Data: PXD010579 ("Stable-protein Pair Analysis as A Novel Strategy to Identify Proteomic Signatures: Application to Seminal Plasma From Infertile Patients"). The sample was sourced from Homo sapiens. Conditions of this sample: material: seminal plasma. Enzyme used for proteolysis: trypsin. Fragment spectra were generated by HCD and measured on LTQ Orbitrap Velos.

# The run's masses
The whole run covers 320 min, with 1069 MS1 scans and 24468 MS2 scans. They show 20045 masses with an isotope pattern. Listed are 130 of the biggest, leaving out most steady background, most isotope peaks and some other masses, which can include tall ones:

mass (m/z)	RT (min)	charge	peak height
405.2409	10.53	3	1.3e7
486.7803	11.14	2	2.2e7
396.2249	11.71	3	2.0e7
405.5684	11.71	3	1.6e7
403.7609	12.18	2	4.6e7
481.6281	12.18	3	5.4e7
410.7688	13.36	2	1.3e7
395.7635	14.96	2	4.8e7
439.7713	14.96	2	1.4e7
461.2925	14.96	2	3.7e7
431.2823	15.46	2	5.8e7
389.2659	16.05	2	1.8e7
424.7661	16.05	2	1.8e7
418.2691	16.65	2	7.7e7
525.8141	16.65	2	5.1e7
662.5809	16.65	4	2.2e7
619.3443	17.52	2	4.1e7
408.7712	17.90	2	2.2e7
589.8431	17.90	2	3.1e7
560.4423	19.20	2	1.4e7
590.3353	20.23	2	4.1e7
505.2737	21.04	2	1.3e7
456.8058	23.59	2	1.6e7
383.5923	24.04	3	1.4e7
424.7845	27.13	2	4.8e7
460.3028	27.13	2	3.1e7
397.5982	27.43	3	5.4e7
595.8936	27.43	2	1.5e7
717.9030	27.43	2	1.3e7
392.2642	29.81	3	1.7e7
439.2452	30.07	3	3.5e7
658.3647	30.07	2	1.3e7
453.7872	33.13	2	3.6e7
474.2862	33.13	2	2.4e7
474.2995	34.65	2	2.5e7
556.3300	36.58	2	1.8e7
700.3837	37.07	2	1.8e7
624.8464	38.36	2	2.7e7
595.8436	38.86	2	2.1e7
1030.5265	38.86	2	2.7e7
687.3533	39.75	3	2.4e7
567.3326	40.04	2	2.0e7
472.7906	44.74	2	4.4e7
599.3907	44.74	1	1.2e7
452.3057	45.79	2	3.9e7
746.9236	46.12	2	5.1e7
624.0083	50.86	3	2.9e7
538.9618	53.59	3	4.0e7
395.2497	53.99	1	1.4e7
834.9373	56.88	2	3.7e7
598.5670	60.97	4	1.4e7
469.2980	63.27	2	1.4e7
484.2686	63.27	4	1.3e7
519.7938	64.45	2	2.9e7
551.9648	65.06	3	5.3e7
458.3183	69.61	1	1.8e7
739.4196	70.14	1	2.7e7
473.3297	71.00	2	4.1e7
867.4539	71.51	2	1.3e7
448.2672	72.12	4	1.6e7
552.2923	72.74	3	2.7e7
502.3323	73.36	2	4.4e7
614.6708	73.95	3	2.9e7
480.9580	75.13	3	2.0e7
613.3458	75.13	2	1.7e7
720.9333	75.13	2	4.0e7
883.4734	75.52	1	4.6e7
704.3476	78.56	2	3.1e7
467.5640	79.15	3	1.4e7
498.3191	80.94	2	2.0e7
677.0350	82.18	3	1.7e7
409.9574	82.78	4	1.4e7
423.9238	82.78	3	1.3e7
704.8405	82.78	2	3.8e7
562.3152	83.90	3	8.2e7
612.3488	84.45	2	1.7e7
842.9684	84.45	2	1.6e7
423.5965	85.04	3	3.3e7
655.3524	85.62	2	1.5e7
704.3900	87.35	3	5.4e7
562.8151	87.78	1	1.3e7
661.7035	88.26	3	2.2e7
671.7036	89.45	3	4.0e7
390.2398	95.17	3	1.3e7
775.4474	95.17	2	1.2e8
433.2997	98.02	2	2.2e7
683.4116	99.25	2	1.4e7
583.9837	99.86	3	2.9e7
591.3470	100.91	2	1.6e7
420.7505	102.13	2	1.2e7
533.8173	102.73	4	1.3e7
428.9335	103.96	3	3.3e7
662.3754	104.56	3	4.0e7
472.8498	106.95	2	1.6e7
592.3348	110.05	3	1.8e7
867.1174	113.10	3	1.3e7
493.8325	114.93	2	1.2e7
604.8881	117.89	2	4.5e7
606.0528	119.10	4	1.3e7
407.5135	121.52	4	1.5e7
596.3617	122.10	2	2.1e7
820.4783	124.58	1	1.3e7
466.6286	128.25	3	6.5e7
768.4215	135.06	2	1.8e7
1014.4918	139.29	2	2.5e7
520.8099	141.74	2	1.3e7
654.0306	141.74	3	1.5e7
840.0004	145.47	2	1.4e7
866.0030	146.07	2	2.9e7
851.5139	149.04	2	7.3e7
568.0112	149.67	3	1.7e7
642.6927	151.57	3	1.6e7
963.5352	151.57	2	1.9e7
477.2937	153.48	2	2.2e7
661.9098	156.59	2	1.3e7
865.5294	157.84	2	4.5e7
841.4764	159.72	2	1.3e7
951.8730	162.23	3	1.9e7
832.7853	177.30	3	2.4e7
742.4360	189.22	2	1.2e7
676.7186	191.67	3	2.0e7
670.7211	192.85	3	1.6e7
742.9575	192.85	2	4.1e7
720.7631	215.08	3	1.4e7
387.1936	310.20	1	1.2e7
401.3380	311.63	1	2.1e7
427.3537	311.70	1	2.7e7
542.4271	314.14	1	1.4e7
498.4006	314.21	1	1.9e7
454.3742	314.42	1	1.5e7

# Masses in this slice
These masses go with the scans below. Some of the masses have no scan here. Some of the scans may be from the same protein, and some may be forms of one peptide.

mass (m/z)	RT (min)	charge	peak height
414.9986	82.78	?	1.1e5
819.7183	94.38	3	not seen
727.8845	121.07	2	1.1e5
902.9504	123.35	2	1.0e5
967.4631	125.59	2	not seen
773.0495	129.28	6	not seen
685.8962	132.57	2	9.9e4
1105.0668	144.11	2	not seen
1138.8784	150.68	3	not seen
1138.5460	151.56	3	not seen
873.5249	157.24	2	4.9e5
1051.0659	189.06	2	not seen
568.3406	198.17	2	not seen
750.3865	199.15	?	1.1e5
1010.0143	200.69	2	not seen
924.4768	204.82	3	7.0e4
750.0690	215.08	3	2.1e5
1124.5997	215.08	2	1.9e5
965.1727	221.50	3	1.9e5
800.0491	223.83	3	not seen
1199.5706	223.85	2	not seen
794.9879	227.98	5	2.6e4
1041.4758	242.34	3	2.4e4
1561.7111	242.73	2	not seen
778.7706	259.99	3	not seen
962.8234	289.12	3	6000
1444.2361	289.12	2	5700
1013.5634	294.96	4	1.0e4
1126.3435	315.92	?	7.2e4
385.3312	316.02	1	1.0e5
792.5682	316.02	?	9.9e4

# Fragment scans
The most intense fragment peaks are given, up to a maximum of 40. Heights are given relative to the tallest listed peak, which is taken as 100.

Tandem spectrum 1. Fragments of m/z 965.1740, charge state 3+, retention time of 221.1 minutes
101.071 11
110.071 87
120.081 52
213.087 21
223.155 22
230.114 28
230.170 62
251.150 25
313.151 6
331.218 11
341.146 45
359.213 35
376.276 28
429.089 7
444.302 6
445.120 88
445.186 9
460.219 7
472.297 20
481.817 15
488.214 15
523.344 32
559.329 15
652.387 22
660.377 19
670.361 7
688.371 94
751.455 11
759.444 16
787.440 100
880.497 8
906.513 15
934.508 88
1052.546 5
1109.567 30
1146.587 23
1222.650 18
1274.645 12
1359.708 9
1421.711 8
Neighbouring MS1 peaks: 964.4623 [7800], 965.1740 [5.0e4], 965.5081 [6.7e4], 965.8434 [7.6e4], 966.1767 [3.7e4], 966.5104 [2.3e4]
What each peak is:
y(1)	376.276
y(2)	523.344
y(3)	652.387
y(4)	751.455
y(5)	880.497
y(7)	1052.546
y(8)	1109.567
y(9)	1222.650
y(10)	1359.708
b(1)	359.213
b(2)	472.297
b(3)	559.329
b(4)	688.371
b(5)	787.440
b(6)	934.508
b(8)	1146.587
b(9)	1274.645
b(10)	1421.711
b(4)-H2O	670.361
a(1)	331.218
a(2)	444.302
a(4)	660.377
a(5)	759.444
a(6)	906.513
int PD	213.087
int IH-CO	223.155
int IH	251.150
int PDQ	341.146
int FPDQ	488.214
Imm-Q	101.071
Imm-H	110.071
Imm-F	120.081
cleaved tag	230.170
Best candidate: (tmt)-EISEVFPDQFIHLGGDEVEFK(tmt)
Confidence: 99%

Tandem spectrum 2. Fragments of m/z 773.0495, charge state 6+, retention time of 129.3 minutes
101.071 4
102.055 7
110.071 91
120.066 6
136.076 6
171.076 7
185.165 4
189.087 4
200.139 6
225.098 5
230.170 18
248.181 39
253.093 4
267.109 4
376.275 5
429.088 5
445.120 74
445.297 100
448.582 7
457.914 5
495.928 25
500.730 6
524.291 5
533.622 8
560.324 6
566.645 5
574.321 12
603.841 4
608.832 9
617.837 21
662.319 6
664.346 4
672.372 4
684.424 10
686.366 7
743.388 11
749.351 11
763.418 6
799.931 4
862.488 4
What each peak is: none
Best candidate: no confident match

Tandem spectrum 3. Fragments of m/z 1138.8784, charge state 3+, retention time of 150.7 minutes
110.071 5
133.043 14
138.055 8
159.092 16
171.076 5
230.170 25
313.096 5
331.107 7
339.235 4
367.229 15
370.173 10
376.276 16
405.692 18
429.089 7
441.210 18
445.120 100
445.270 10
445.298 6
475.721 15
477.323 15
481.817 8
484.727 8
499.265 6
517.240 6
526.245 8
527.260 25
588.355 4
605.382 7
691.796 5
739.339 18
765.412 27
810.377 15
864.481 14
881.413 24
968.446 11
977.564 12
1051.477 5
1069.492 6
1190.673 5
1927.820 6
What each peak is:
y(1)	376.276
y(2)	477.323
y(3)	605.382
y(4)	765.412
y(5)	864.481
y(6)	977.564
y(9)	1190.673
b(1)	367.229
b(2)	527.260
b(4)	739.339
b(4)(2+)	370.173
b(5)	810.377
b(5)(2+)	405.692
b(6)	881.413
b(6)(2+)	441.210
b(7)	968.446
b(7)(2+)	484.727
b(8)	1069.492
y(3)-NH3	588.355
b(7)-H2O(2+)	475.721
b(8)-H2O	1051.477
b(8)-H2O(2+)	526.245
a(1)	339.235
a(2)	499.265
Imm-H	110.071
Imm-C(cam)	133.043
Imm-W	159.092
cleaved tag	230.170
Best candidate: (tmt)-HC(cam)PDAASTC(cam)STLWC(cam)TGTSGGVLVC(cam)QTK(tmt) via the M+2 peak
Confidence: 99%

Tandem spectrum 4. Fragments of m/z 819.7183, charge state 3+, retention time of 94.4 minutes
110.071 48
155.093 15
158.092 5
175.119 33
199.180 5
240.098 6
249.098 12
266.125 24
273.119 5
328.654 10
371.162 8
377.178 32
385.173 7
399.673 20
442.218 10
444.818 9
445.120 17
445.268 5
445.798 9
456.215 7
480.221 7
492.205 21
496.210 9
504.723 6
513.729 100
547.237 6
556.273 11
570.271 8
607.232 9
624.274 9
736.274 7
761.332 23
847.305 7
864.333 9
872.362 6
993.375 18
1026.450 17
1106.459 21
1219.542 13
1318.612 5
What each peak is: none
Best candidate: unknown

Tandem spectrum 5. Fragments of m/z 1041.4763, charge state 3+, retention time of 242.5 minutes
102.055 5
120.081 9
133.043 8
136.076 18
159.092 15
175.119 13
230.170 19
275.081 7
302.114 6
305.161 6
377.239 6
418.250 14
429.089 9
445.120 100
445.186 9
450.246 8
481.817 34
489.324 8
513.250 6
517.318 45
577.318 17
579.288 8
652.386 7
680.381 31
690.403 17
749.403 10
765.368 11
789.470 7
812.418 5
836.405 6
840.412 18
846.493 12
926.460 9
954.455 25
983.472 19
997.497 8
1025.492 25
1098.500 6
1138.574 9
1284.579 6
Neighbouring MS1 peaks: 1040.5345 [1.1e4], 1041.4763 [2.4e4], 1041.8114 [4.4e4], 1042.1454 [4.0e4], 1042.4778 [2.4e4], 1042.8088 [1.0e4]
What each peak is:
y(1)	175.119
y(3)	450.246
y(4)	579.288
y(5)	765.368
y(6)	836.405
y(7)	983.472
y(8)	1098.500
y(9)	1284.579
b(2)	418.250
b(3)	517.318
b(4)	680.381
b(5)	840.412
b(6)	954.455
b(7)	1025.492
b(8)	1138.574
y(2)-NH3	305.161
a(3)	489.324
a(4)	652.386
a(5)	812.418
a(6)	926.460
a(7)	997.497
int C(cam)N	275.081
int WD	302.114
Imm-E	102.055
Imm-F	120.081
Imm-C(cam)	133.043
Imm-Y	136.076
Imm-W	159.092
cleaved tag	230.170
Best candidate: (tmt)-STVYC(cam)NAIAQGGEEEWDFAWEQFR
Confidence: 99%

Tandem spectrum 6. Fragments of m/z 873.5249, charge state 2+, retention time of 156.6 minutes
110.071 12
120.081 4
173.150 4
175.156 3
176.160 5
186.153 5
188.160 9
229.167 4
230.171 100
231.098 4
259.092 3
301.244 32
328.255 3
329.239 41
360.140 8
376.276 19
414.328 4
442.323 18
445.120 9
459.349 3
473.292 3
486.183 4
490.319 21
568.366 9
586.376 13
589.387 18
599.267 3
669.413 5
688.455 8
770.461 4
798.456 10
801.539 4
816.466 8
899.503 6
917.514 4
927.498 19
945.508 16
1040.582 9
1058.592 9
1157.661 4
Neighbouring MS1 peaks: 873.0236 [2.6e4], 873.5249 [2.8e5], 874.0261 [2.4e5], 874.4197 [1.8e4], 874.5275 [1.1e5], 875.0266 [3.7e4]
What each peak is:
y(1)	376.276
y(3)	589.387
y(4)	688.455
b(6)	816.466
b(8)	1058.592
b(9)	1157.661
b(6)-H2O	798.456
b(7)-NH3	927.498
b(8)-H2O	1040.582
Imm-F	120.081
cleaved tag	230.171
Best candidate: (tmt)-APGFTLQNVGRK(tmt)
Confidence: 45%

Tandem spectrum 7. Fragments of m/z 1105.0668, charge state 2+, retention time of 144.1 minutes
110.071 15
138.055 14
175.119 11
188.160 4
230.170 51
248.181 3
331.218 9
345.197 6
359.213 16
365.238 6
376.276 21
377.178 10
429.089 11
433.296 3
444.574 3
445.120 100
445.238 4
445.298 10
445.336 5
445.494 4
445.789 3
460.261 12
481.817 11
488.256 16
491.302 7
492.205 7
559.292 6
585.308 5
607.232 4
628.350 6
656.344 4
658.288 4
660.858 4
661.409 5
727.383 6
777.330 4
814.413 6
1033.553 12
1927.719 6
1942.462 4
What each peak is:
y(1)	376.276
y(2)	491.302
y(4)	661.409
y(8)	1033.553
b(1)	359.213
b(2)	488.256
b(3)	585.308
b(4)	656.344
b(5)	727.383
b(6)	814.413
a(1)	331.218
a(2)	460.261
a(4)	628.350
cleaved tag	230.170
Best candidate: (tmt)-EEPAASFSQPGSMGLDK(tmt)
Confidence: 99%

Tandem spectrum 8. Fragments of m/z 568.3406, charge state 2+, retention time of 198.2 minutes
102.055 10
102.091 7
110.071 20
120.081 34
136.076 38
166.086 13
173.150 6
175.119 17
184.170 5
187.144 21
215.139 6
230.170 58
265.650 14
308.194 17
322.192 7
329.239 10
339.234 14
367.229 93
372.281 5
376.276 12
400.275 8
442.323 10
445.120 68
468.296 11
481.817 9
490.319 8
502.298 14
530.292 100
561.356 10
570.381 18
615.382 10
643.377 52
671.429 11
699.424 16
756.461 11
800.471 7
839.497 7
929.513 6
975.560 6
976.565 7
What each peak is:
y(1)	166.086
b(1)	367.229
b(2)	530.292
b(3)	643.377
b(4)	756.461
b(5)-H2O	839.497
a(1)	339.234
a(2)	502.298
a(3)	615.382
int LT-CO	187.144
int LT	215.139
Imm-H	110.071
Imm-F	120.081
Imm-Y	136.076
cleaved tag	230.170
Best candidate: (tmt)-HYLLTLF
Confidence: 98%

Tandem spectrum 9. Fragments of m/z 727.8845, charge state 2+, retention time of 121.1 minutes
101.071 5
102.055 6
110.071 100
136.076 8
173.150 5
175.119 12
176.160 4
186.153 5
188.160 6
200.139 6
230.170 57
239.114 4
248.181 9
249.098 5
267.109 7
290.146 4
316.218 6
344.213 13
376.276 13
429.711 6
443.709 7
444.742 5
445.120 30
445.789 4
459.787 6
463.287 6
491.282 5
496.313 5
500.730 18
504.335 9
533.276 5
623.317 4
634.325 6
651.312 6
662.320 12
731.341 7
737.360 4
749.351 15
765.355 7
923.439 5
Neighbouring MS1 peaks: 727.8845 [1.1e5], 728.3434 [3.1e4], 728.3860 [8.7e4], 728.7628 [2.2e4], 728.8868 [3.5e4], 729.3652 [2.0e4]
What each peak is:
y(1)	376.276
y(2)	504.335
b(1)	344.213
b(2)	491.282
b(3)	651.312
b(4)	765.355
a(1)	316.218
a(2)	463.287
a(3)	623.317
a(4)	737.360
Imm-Q	101.071
cleaved tag	230.170
Best candidate: (tmt)-NFC(cam)NWQK(tmt)
Confidence: 98%

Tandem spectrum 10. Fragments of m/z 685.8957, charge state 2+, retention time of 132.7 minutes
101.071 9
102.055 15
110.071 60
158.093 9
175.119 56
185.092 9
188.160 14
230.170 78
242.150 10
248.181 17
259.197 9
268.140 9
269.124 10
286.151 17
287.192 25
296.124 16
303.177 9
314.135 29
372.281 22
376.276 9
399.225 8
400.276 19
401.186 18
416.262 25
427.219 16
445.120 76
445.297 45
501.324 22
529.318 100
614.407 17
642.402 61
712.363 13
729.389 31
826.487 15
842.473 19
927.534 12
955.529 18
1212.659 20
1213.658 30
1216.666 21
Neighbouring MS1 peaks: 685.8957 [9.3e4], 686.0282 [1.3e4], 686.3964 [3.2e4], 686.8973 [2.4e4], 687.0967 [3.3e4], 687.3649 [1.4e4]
What each peak is:
y(1)	175.119
y(2)	303.177
y(3)	416.262
y(6)	729.389
y(7)	842.473
b(1)	287.192
b(2)	400.276
b(3)	529.318
b(4)	642.402
b(6)	826.487
b(7)	955.529
y(1)-NH3	158.093
y(2)-NH3	286.151
y(6)-NH3	712.363
a(1)	259.197
a(2)	372.281
a(3)	501.324
a(4)	614.407
a(7)	927.534
int PS	185.092
int IQ	242.150
int PSE-H2O	296.124
int PSE	314.135
int ELPS	427.219
Imm-Q	101.071
Imm-E	102.055
cleaved tag	230.170
Best candidate: (tmt)-GLELPSEIQR
Confidence: 99%

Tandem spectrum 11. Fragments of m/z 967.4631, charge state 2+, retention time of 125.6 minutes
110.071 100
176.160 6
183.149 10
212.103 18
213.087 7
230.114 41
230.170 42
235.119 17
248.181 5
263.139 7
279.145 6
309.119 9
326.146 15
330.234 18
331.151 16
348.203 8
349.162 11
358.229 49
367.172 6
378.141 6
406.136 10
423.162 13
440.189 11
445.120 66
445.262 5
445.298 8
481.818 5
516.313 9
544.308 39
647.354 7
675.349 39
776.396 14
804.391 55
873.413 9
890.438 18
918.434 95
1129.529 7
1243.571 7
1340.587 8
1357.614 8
What each peak is:
y(2)	230.114
y(3)	367.172
b(1)	358.229
b(2)	544.308
b(3)	675.349
b(4)	804.391
b(5)	918.434
b(7)	1129.529
b(8)	1243.571
b(9)	1357.614
y(2)-H2O	212.103
y(2)-NH3	213.087
y(3)-H2O	349.162
b(9)-NH3	1340.587
a(1)	330.234
a(2)	516.313
a(3)	647.354
a(4)	776.396
a(5)	890.438
int HP	235.119
int NPN	326.146
int PIH	348.203
int NPNN	440.189
Imm-H	110.071
cleaved tag	230.170
Best candidate: (tmt)-QWMENPNNNPIHPN
Confidence: 99%

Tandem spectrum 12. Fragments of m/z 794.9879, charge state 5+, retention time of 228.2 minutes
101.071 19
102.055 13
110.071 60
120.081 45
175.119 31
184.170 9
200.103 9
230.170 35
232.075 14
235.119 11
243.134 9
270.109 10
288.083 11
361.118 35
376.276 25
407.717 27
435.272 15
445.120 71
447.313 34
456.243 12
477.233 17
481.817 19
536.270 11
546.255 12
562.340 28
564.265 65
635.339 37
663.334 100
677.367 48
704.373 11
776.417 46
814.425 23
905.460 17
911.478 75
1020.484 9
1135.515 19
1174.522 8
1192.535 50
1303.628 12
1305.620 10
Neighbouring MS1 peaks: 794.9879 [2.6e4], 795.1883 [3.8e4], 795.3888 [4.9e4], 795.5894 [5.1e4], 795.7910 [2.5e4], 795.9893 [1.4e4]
What each peak is:
y(1)	376.276
y(2)	447.313
y(3)	562.340
y(4)	677.367
y(5)	814.425
y(5)(2+)	407.717
y(6)	911.478
y(6)(2+)	456.243
y(9)	1303.628
b(2)	477.233
b(3)	564.265
b(4)	663.334
b(5)	776.417
b(6)	905.460
b(7)	1020.484
b(8)	1135.515
b(9)	1192.535
b(10)	1305.620
b(3)-H2O	546.255
b(9)-H2O	1174.522
a(3)	536.270
a(4)	635.339
int QA	200.103
int PH	235.119
int IE	243.134
int DDG	288.083
Imm-Q	101.071
Imm-E	102.055
Imm-H	110.071
Imm-F	120.081
cleaved tag	230.170
Best candidate: (tmt)-SC(cam)SVIEDDGLQAAFTTAHELGHVFNMPHDDAK(tmt)
Confidence: 99%

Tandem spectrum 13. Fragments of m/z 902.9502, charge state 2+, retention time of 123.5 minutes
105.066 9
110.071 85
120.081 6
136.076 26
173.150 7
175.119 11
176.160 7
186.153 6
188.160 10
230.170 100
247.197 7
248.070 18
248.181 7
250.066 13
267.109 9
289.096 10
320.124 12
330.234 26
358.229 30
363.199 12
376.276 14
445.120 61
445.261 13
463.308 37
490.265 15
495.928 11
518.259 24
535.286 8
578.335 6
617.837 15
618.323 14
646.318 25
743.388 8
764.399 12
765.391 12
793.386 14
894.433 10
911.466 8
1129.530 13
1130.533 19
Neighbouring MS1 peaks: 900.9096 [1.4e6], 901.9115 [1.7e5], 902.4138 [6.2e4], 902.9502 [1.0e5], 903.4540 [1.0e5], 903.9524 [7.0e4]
What each peak is:
y(1)	376.276
y(2)	463.308
y(3)	578.335
y(5)	764.399
y(6)	911.466
b(1)	358.229
b(2)	518.259
b(3)	646.318
b(4)	793.386
b(5)	894.433
a(1)	330.234
a(2)	490.265
a(3)	618.323
a(4)	765.391
Imm-F	120.081
cleaved tag	230.170
Best candidate: (tmt)-QC(cam)QFTFGEDSK(tmt)
Confidence: 99%

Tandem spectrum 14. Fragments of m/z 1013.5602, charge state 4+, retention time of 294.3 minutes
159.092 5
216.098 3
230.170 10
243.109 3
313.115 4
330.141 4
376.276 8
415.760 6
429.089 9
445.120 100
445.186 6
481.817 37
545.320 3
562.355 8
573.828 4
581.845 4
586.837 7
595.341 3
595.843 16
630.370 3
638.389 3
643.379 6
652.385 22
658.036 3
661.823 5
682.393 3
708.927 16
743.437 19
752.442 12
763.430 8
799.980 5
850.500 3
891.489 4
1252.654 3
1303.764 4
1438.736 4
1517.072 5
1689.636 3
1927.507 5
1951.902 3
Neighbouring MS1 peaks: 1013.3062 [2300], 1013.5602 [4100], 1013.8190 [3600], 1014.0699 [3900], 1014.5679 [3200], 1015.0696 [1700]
What each peak is:
y(1)	376.276
y(2)	562.355
y(4)	763.430
y(5)	891.489
y(8)	1252.654
y(9)	1438.736
b(3)(2+)	415.760
b(6)(2+)	545.320
b(7)(2+)	595.843
b(8)	1303.764
b(8)(2+)	652.385
b(9)(2+)	708.927
b(10)(2+)	752.442
b(7)-H2O(2+)	586.837
b(8)-H2O(2+)	643.379
b(10)-H2O(2+)	743.437
b(11)-H2O(2+)	799.980
b(12)-H2O(2+)	850.500
int QS	216.098
int GQG	243.109
int QSN	330.141
Imm-W	159.092
cleaved tag	230.170
Best candidate: (tmt)-K(tmt)QDATSTIISITN(deam)NVIGQGLVWDFVQSNWK(tmt)
Confidence: 30%
Alternative assignments: (tmt)-K(tmt)QDATSTIISITNN(deam)VIGQGLVWDFVQSNWK(tmt) (30%); (tmt)-K(tmt)QDATSTIISITNNVIGQGLVWDFVQSNWK(tmt) via the M+1 peak (20%); (tmt)-K(tmt)QDATSTIISITNNVIGQ(deam)GLVWDFVQSNWK(tmt) (5%)

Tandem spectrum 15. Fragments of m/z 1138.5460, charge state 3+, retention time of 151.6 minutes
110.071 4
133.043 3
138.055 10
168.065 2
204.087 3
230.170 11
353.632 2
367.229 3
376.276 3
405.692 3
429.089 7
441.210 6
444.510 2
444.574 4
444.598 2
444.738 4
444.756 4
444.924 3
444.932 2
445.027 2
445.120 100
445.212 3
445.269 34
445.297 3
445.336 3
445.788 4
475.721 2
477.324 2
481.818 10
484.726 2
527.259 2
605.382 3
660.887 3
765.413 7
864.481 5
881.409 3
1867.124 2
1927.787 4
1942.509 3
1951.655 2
What each peak is:
y(1)	376.276
y(2)	477.324
y(3)	605.382
y(4)	765.413
y(5)	864.481
b(1)	367.229
b(2)	527.259
b(5)(2+)	405.692
b(6)	881.409
b(6)(2+)	441.210
b(7)(2+)	484.726
b(7)-H2O(2+)	475.721
Imm-H	110.071
Imm-C(cam)	133.043
cleaved tag	230.170
Best candidate: (tmt)-HC(cam)PDAASTC(cam)STLWC(cam)TGTSGGVLVC(cam)QTK(tmt) via the M+1 peak
Confidence: 90%

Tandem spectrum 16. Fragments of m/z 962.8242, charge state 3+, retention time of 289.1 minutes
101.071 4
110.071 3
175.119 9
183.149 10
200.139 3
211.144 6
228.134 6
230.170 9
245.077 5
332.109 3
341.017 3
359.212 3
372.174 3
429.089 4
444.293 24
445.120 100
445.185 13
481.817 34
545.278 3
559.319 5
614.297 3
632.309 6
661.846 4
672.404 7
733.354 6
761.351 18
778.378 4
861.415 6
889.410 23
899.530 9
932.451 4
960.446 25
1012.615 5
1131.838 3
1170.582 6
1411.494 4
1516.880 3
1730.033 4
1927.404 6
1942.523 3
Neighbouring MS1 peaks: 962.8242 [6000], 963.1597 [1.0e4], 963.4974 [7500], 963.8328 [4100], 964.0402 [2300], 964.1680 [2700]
What each peak is:
y(1)	175.119
y(4)	444.293
y(5)	559.319
y(6)	672.404
y(8)	899.530
y(9)	1012.615
b(1)	359.212
b(3)	545.278
b(4)	632.309
b(5)	761.351
b(6)	889.410
b(7)	960.446
b(9)	1170.582
b(4)-H2O	614.297
a(5)	733.354
a(6)	861.415
a(7)	932.451
int SED	332.109
Imm-Q	101.071
cleaved tag	230.170
Best candidate: (tmt)-EEGSEQAPLMSEDELINIIDGVLR
Confidence: 99%

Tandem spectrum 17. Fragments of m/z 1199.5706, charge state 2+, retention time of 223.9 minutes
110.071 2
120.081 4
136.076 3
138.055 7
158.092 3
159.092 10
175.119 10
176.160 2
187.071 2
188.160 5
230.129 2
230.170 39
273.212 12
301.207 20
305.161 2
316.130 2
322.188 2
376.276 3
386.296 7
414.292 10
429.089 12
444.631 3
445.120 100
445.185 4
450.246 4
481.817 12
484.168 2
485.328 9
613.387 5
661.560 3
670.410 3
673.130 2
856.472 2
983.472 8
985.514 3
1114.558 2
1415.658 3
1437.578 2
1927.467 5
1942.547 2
Relative to scan 5, the neutral mass is about 724.28 Da lighter. The peaks in common include scan 5's y(1), y(3) and y(7). Shifted by that mass: scan 5's b(7) to 301.207 (b(1) here), b(8) to 414.292 (b(2) here).
What each peak is:
y(1)	175.119
y(2)	322.188
y(3)	450.246
y(7)	983.472
b(1)	301.207
b(2)	414.292
b(3)	485.328
b(4)	613.387
b(5)	670.410
b(7)	856.472
b(8)	985.514
b(9)	1114.558
b(11)	1415.658
y(1)-NH3	158.092
y(2)-NH3	305.161
a(1)	273.212
a(2)	386.296
Imm-F	120.081
Imm-W	159.092
cleaved tag	230.170
Best candidate: (tmt)-AIAQGGEEEWDFAWEQFR
Confidence: 99%

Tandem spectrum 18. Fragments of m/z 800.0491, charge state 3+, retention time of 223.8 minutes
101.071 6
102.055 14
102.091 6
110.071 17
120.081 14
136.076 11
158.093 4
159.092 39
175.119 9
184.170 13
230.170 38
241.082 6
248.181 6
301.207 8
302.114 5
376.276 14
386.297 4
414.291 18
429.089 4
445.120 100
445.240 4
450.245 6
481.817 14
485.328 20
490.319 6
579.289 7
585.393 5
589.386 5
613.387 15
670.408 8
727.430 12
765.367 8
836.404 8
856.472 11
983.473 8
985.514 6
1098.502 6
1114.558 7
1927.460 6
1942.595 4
The same neutral mass as scan 17, at another charge and at about the same time. The peaks in common include scan 17's b(4), b(5), b(7), b(8), b(9), y(1), y(3) and y(7).
What each peak is:
y(1)	175.119
y(3)	450.245
y(4)	579.289
y(5)	765.367
y(6)	836.404
y(7)	983.473
y(8)	1098.502
b(1)	301.207
b(2)	414.291
b(3)	485.328
b(4)	613.387
b(5)	670.408
b(6)	727.430
b(7)	856.472
b(8)	985.514
b(9)	1114.558
y(1)-NH3	158.093
a(2)	386.297
a(4)	585.393
int WD	302.114
Imm-Q	101.071
Imm-E	102.055
Imm-F	120.081
Imm-W	159.092
cleaved tag	230.170
Best candidate: (tmt)-AIAQGGEEEWDFAWEQFR
Confidence: 99%

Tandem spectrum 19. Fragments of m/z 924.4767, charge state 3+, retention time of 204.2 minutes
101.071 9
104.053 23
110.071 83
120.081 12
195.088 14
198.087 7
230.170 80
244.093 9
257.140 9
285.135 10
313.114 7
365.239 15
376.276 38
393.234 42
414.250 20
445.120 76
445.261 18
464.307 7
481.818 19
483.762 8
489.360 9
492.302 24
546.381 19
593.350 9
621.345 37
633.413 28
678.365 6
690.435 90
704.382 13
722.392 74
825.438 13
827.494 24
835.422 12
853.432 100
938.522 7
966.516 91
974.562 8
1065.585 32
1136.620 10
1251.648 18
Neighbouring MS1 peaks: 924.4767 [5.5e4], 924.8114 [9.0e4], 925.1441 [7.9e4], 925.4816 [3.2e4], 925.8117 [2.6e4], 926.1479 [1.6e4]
What each peak is:
y(1)	376.276
y(2)	489.360
y(3)	546.381
y(4)	633.413
y(5)	690.435
y(6)	827.494
y(6)(2+)	414.250
y(7)	974.562
b(1)	393.234
b(2)	492.302
b(3)	621.345
b(4)	722.392
b(5)	853.432
b(6)	966.516
b(7)	1065.585
b(8)	1136.620
b(9)	1251.648
b(4)-H2O	704.382
b(5)-H2O	835.422
a(1)	365.239
a(2)	464.307
a(3)	593.350
a(5)	825.438
a(6)	938.522
int HG	195.088
int DQ	244.093
int FH-CO	257.140
int FH	285.135
Imm-Q	101.071
Imm-M	104.053
Imm-H	110.071
Imm-F	120.081
cleaved tag	230.170
Best candidate: (tmt)-YVETMLVADQSMAEFHGSGLK(tmt)
Confidence: 99%

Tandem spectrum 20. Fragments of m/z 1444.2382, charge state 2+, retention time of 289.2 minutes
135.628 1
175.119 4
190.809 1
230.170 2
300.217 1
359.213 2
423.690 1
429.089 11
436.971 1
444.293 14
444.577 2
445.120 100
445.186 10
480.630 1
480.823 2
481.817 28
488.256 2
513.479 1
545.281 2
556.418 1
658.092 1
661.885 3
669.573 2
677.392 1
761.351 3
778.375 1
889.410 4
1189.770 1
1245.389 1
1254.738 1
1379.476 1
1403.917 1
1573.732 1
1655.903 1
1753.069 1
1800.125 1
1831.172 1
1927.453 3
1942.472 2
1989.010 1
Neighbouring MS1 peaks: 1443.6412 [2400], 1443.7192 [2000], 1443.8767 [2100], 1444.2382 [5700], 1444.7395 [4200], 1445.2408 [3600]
What each peak is:
y(1)	175.119
y(4)	444.293
y(11)	1254.738
b(1)	359.213
b(2)	488.256
b(3)	545.281
b(5)	761.351
b(6)	889.410
cleaved tag	230.170
Best candidate: (tmt)-EEGSEQAPLMSEDELINIIDGVLR via the M+1 peak
Confidence: 90%

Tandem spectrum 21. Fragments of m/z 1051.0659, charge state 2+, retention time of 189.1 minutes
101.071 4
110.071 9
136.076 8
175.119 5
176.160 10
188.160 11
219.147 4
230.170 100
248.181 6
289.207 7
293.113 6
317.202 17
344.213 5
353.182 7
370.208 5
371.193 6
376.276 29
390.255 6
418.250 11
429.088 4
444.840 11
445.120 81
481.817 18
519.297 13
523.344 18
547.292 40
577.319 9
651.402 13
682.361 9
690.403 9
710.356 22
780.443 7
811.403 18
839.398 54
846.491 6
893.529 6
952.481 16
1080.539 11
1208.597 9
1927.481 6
What each peak is:
y(1)	376.276
y(2)	523.344
y(3)	651.402
y(4)	780.443
y(5)	893.529
b(1)	317.202
b(2)	418.250
b(3)	547.292
b(4)	710.356
b(5)	839.398
b(6)	952.481
b(7)	1080.539
b(8)	1208.597
a(1)	289.207
a(2)	390.255
a(3)	519.297
a(4)	682.361
a(5)	811.403
int EY	293.113
int ELQ-H2O	353.182
int LQQ	370.208
int ELQ	371.193
Imm-Q	101.071
Imm-Y	136.076
cleaved tag	230.170
Best candidate: (tmt)-STEYELQQLEQFK(tmt)
Confidence: 99%

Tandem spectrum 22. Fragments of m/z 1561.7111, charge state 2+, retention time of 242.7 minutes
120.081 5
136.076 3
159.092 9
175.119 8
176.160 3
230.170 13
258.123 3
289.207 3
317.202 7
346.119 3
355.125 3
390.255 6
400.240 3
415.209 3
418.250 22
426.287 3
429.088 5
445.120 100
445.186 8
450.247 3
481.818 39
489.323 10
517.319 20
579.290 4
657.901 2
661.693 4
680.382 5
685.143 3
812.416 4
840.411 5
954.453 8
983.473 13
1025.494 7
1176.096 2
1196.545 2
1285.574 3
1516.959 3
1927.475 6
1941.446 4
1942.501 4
Same neutral mass as scan 5, at another charge and at about the same time. The peaks in common include that scan's b(4), b(5), b(6), b(7), y(1), y(3), y(4) and y(7).
What each peak is:
y(1)	175.119
y(3)	450.247
y(4)	579.290
y(7)	983.473
b(1)	317.202
b(2)	418.250
b(3)	517.319
b(4)	680.382
b(5)	840.411
b(6)	954.453
b(7)	1025.494
b(2)-H2O	400.240
a(1)	289.207
a(2)	390.255
a(3)	489.323
a(5)	812.416
int C(cam)NA	346.119
Imm-F	120.081
Imm-Y	136.076
Imm-W	159.092
cleaved tag	230.170
Best candidate: (tmt)-STVYC(cam)NAIAQGGEEEWDFAWEQFR
Confidence: 90%

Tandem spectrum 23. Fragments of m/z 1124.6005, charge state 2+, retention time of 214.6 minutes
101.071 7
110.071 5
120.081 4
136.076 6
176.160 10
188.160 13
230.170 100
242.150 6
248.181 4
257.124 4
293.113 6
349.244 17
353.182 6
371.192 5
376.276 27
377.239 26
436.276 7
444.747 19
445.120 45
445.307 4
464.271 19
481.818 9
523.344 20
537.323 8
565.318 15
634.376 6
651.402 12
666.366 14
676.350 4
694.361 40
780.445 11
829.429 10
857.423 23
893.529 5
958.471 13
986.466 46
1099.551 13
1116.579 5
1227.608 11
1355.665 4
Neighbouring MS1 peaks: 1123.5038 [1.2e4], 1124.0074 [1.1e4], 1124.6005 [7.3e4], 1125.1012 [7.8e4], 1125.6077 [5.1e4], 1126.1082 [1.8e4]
Compared with scan 21, this peptide measures about 147.07 Da heavier. Recurring here: that scan's y(1), y(2), y(3), y(4) and y(5). Moved by the same mass: scan 21's b(1) to 464.271 (b(2) here), b(2) to 565.318 (b(3) here), b(3) to 694.361 (b(4) here), b(4) to 857.423 (b(5) here), b(5) to 986.466 (b(6) here).
What each peak is:
y(1)	376.276
y(2)	523.344
y(3)	651.402
y(4)	780.445
y(5)	893.529
b(1)	377.239
b(2)	464.271
b(3)	565.318
b(4)	694.361
b(5)	857.423
b(6)	986.466
b(7)	1099.551
b(8)	1227.608
b(9)	1355.665
y(3)-NH3	634.376
b(4)-H2O	676.350
a(1)	349.244
a(2)	436.276
a(3)	537.323
a(4)	666.366
a(5)	829.429
a(6)	958.471
int LQ	242.150
int QQ	257.124
int EY	293.113
int ELQ-H2O	353.182
int ELQ	371.192
Imm-Q	101.071
Imm-F	120.081
Imm-Y	136.076
cleaved tag	230.170
Best candidate: (tmt)-FSTEYELQQLEQFK(tmt)
Confidence: 99%

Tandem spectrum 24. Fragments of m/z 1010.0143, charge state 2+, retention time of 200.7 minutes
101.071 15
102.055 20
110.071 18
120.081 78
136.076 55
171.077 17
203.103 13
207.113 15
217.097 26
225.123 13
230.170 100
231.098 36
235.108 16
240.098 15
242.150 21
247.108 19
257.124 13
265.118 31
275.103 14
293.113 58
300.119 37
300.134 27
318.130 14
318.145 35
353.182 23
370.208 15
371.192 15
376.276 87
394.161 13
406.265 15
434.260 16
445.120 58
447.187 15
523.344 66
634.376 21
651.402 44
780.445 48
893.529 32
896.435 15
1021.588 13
Compared with scan 23, this peptide measures about 229.17 Da lighter. Recurring here: scan 23's y(1), y(2), y(3), y(4) and y(5).
What each peak is:
y(1)	376.276
y(2)	523.344
y(3)	651.402
y(4)	780.445
y(5)	893.529
y(6)	1021.588
b(2)	235.108
y(3)-NH3	634.376
b(2)-H2O	217.097
b(3)-H2O	318.145
b(4)-H2O	447.187
a(2)	207.113
int TE-CO	203.103
int TE	231.098
int LQ	242.150
int QQ	257.124
int EY-CO	265.118
int EY-H2O	275.103
int EY	293.113
int STE-H2O	300.119
int STE	318.130
int ELQ-H2O	353.182
int LQQ	370.208
int ELQ	371.192
int TEY	394.161
Imm-Q	101.071
Imm-E	102.055
Imm-F	120.081
Imm-Y	136.076
cleaved tag	230.170
Best candidate: FSTEYELQQLEQFK(tmt)
Confidence: 99%

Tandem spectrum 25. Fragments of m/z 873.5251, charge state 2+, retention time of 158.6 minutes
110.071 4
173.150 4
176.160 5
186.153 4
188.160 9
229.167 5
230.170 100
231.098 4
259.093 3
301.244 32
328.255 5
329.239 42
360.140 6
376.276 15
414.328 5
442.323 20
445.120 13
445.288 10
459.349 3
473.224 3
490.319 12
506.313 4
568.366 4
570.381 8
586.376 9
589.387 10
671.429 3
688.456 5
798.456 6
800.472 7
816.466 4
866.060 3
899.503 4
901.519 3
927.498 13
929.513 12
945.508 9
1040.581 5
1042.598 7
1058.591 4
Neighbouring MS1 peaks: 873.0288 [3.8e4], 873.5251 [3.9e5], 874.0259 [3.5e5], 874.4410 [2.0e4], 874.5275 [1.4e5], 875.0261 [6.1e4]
What each peak is:
y(1)	376.276
y(3)	589.387
y(4)	688.456
b(6)	816.466
y(4)-NH3	671.429
b(6)-H2O	798.456
b(7)-NH3	927.498
Best candidate: (tmt)-APGFTLQNVGRK(tmt)
Confidence: 80%

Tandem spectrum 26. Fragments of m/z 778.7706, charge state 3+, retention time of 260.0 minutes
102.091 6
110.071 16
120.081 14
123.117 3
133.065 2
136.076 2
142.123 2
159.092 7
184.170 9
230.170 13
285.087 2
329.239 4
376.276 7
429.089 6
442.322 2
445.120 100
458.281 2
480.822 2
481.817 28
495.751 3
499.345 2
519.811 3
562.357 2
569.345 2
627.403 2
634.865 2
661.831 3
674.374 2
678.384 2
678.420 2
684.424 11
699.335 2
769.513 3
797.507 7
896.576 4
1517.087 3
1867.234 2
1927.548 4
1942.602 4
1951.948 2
What each peak is:
y(1)	376.276
y(2)	562.357
b(1)	329.239
b(2)	442.322
b(3)	499.345
b(4)	627.403
b(5)	684.424
b(6)	797.507
b(7)	896.576
a(6)	769.513
Imm-F	120.081
Imm-W	159.092
cleaved tag	230.170
Best candidate: (tmt)-VIGQGLVWDFVQSNWK(tmt)
Confidence: 99%

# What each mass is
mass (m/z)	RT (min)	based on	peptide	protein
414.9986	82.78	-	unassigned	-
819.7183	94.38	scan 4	unassigned	-
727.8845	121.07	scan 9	(tmt)-NFC(cam)NWQK(tmt)	ADAMTS1
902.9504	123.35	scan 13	(tmt)-QC(cam)QFTFGEDSK(tmt)	ADAMTS1
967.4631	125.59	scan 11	(tmt)-QWMENPNNNPIHPN	ANPEP
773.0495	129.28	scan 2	unassigned	-
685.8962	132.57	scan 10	(tmt)-GLELPSEIQR	FAM3B
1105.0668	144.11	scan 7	(tmt)-EEPAASFSQPGSMGLDK(tmt)	MCFD2
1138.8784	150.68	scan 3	(tmt)-HC(cam)PDAASTC(cam)STLWC(cam)TGTSGGVLVC(cam)QTK(tmt) via the M+2 peak	ADAMTS1
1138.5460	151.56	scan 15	(tmt)-HC(cam)PDAASTC(cam)STLWC(cam)TGTSGGVLVC(cam)QTK(tmt) via the M+1 peak	ADAMTS1
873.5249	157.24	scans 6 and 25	(tmt)-APGFTLQNVGRK(tmt) (uncertain)	ADAMTS1, if the peptide is right
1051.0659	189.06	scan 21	(tmt)-STEYELQQLEQFK(tmt)	ANPEP
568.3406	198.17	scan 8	(tmt)-HYLLTLF	ADAMTS1
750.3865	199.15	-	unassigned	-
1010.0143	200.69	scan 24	FSTEYELQQLEQFK(tmt)	ANPEP
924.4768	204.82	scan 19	(tmt)-YVETMLVADQSMAEFHGSGLK(tmt)	ADAMTS1
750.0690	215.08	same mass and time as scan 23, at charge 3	(tmt)-FSTEYELQQLEQFK(tmt)	ANPEP
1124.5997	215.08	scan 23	(tmt)-FSTEYELQQLEQFK(tmt)	ANPEP
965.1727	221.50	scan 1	(tmt)-EISEVFPDQFIHLGGDEVEFK(tmt)	HEXB
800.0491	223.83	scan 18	(tmt)-AIAQGGEEEWDFAWEQFR	ANPEP
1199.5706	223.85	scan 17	(tmt)-AIAQGGEEEWDFAWEQFR	ANPEP
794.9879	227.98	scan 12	(tmt)-SC(cam)SVIEDDGLQAAFTTAHELGHVFNMPHDDAK(tmt)	ADAMTS1
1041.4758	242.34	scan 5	(tmt)-STVYC(cam)NAIAQGGEEEWDFAWEQFR	ANPEP
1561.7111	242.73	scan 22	(tmt)-STVYC(cam)NAIAQGGEEEWDFAWEQFR	ANPEP
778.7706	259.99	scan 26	(tmt)-VIGQGLVWDFVQSNWK(tmt)	ANPEP
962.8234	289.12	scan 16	(tmt)-EEGSEQAPLMSEDELINIIDGVLR	MCFD2
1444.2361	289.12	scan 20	(tmt)-EEGSEQAPLMSEDELINIIDGVLR via the M+1 peak	MCFD2
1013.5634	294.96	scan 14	(tmt)-K(tmt)QDATSTIISITN(deam)NVIGQGLVWDFVQSNWK(tmt) (uncertain)	ANPEP
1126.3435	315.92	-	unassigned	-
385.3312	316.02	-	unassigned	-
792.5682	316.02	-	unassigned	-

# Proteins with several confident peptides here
- Scans 3, 8, 9, 12, 13, 15 and 19: 6 peptides of A disintegrin and metalloproteinase with thrombospondin motifs 1 (ADAMTS1, Q9UHI8). These scans cover residues 259-286, 331-337, 384-415 and 487-524 of its 967 residues. Scans 6 and 25 may belong here too.
- Scans 5, 11, 14, 17, 18, 21, 22, 23, 24 and 26: 7 peptides of Aminopeptidase N (ANPEP, P15144). These scans cover residues 778-791, 794-817, 856-885 and 909-922 of its 967 residues.
- Scans 7, 16 and 20: 2 peptides of Multiple coagulation factor deficiency protein 2 (MCFD2, Q8NI22). These scans cover residues 27-43 and 103-126 of its 146 residues.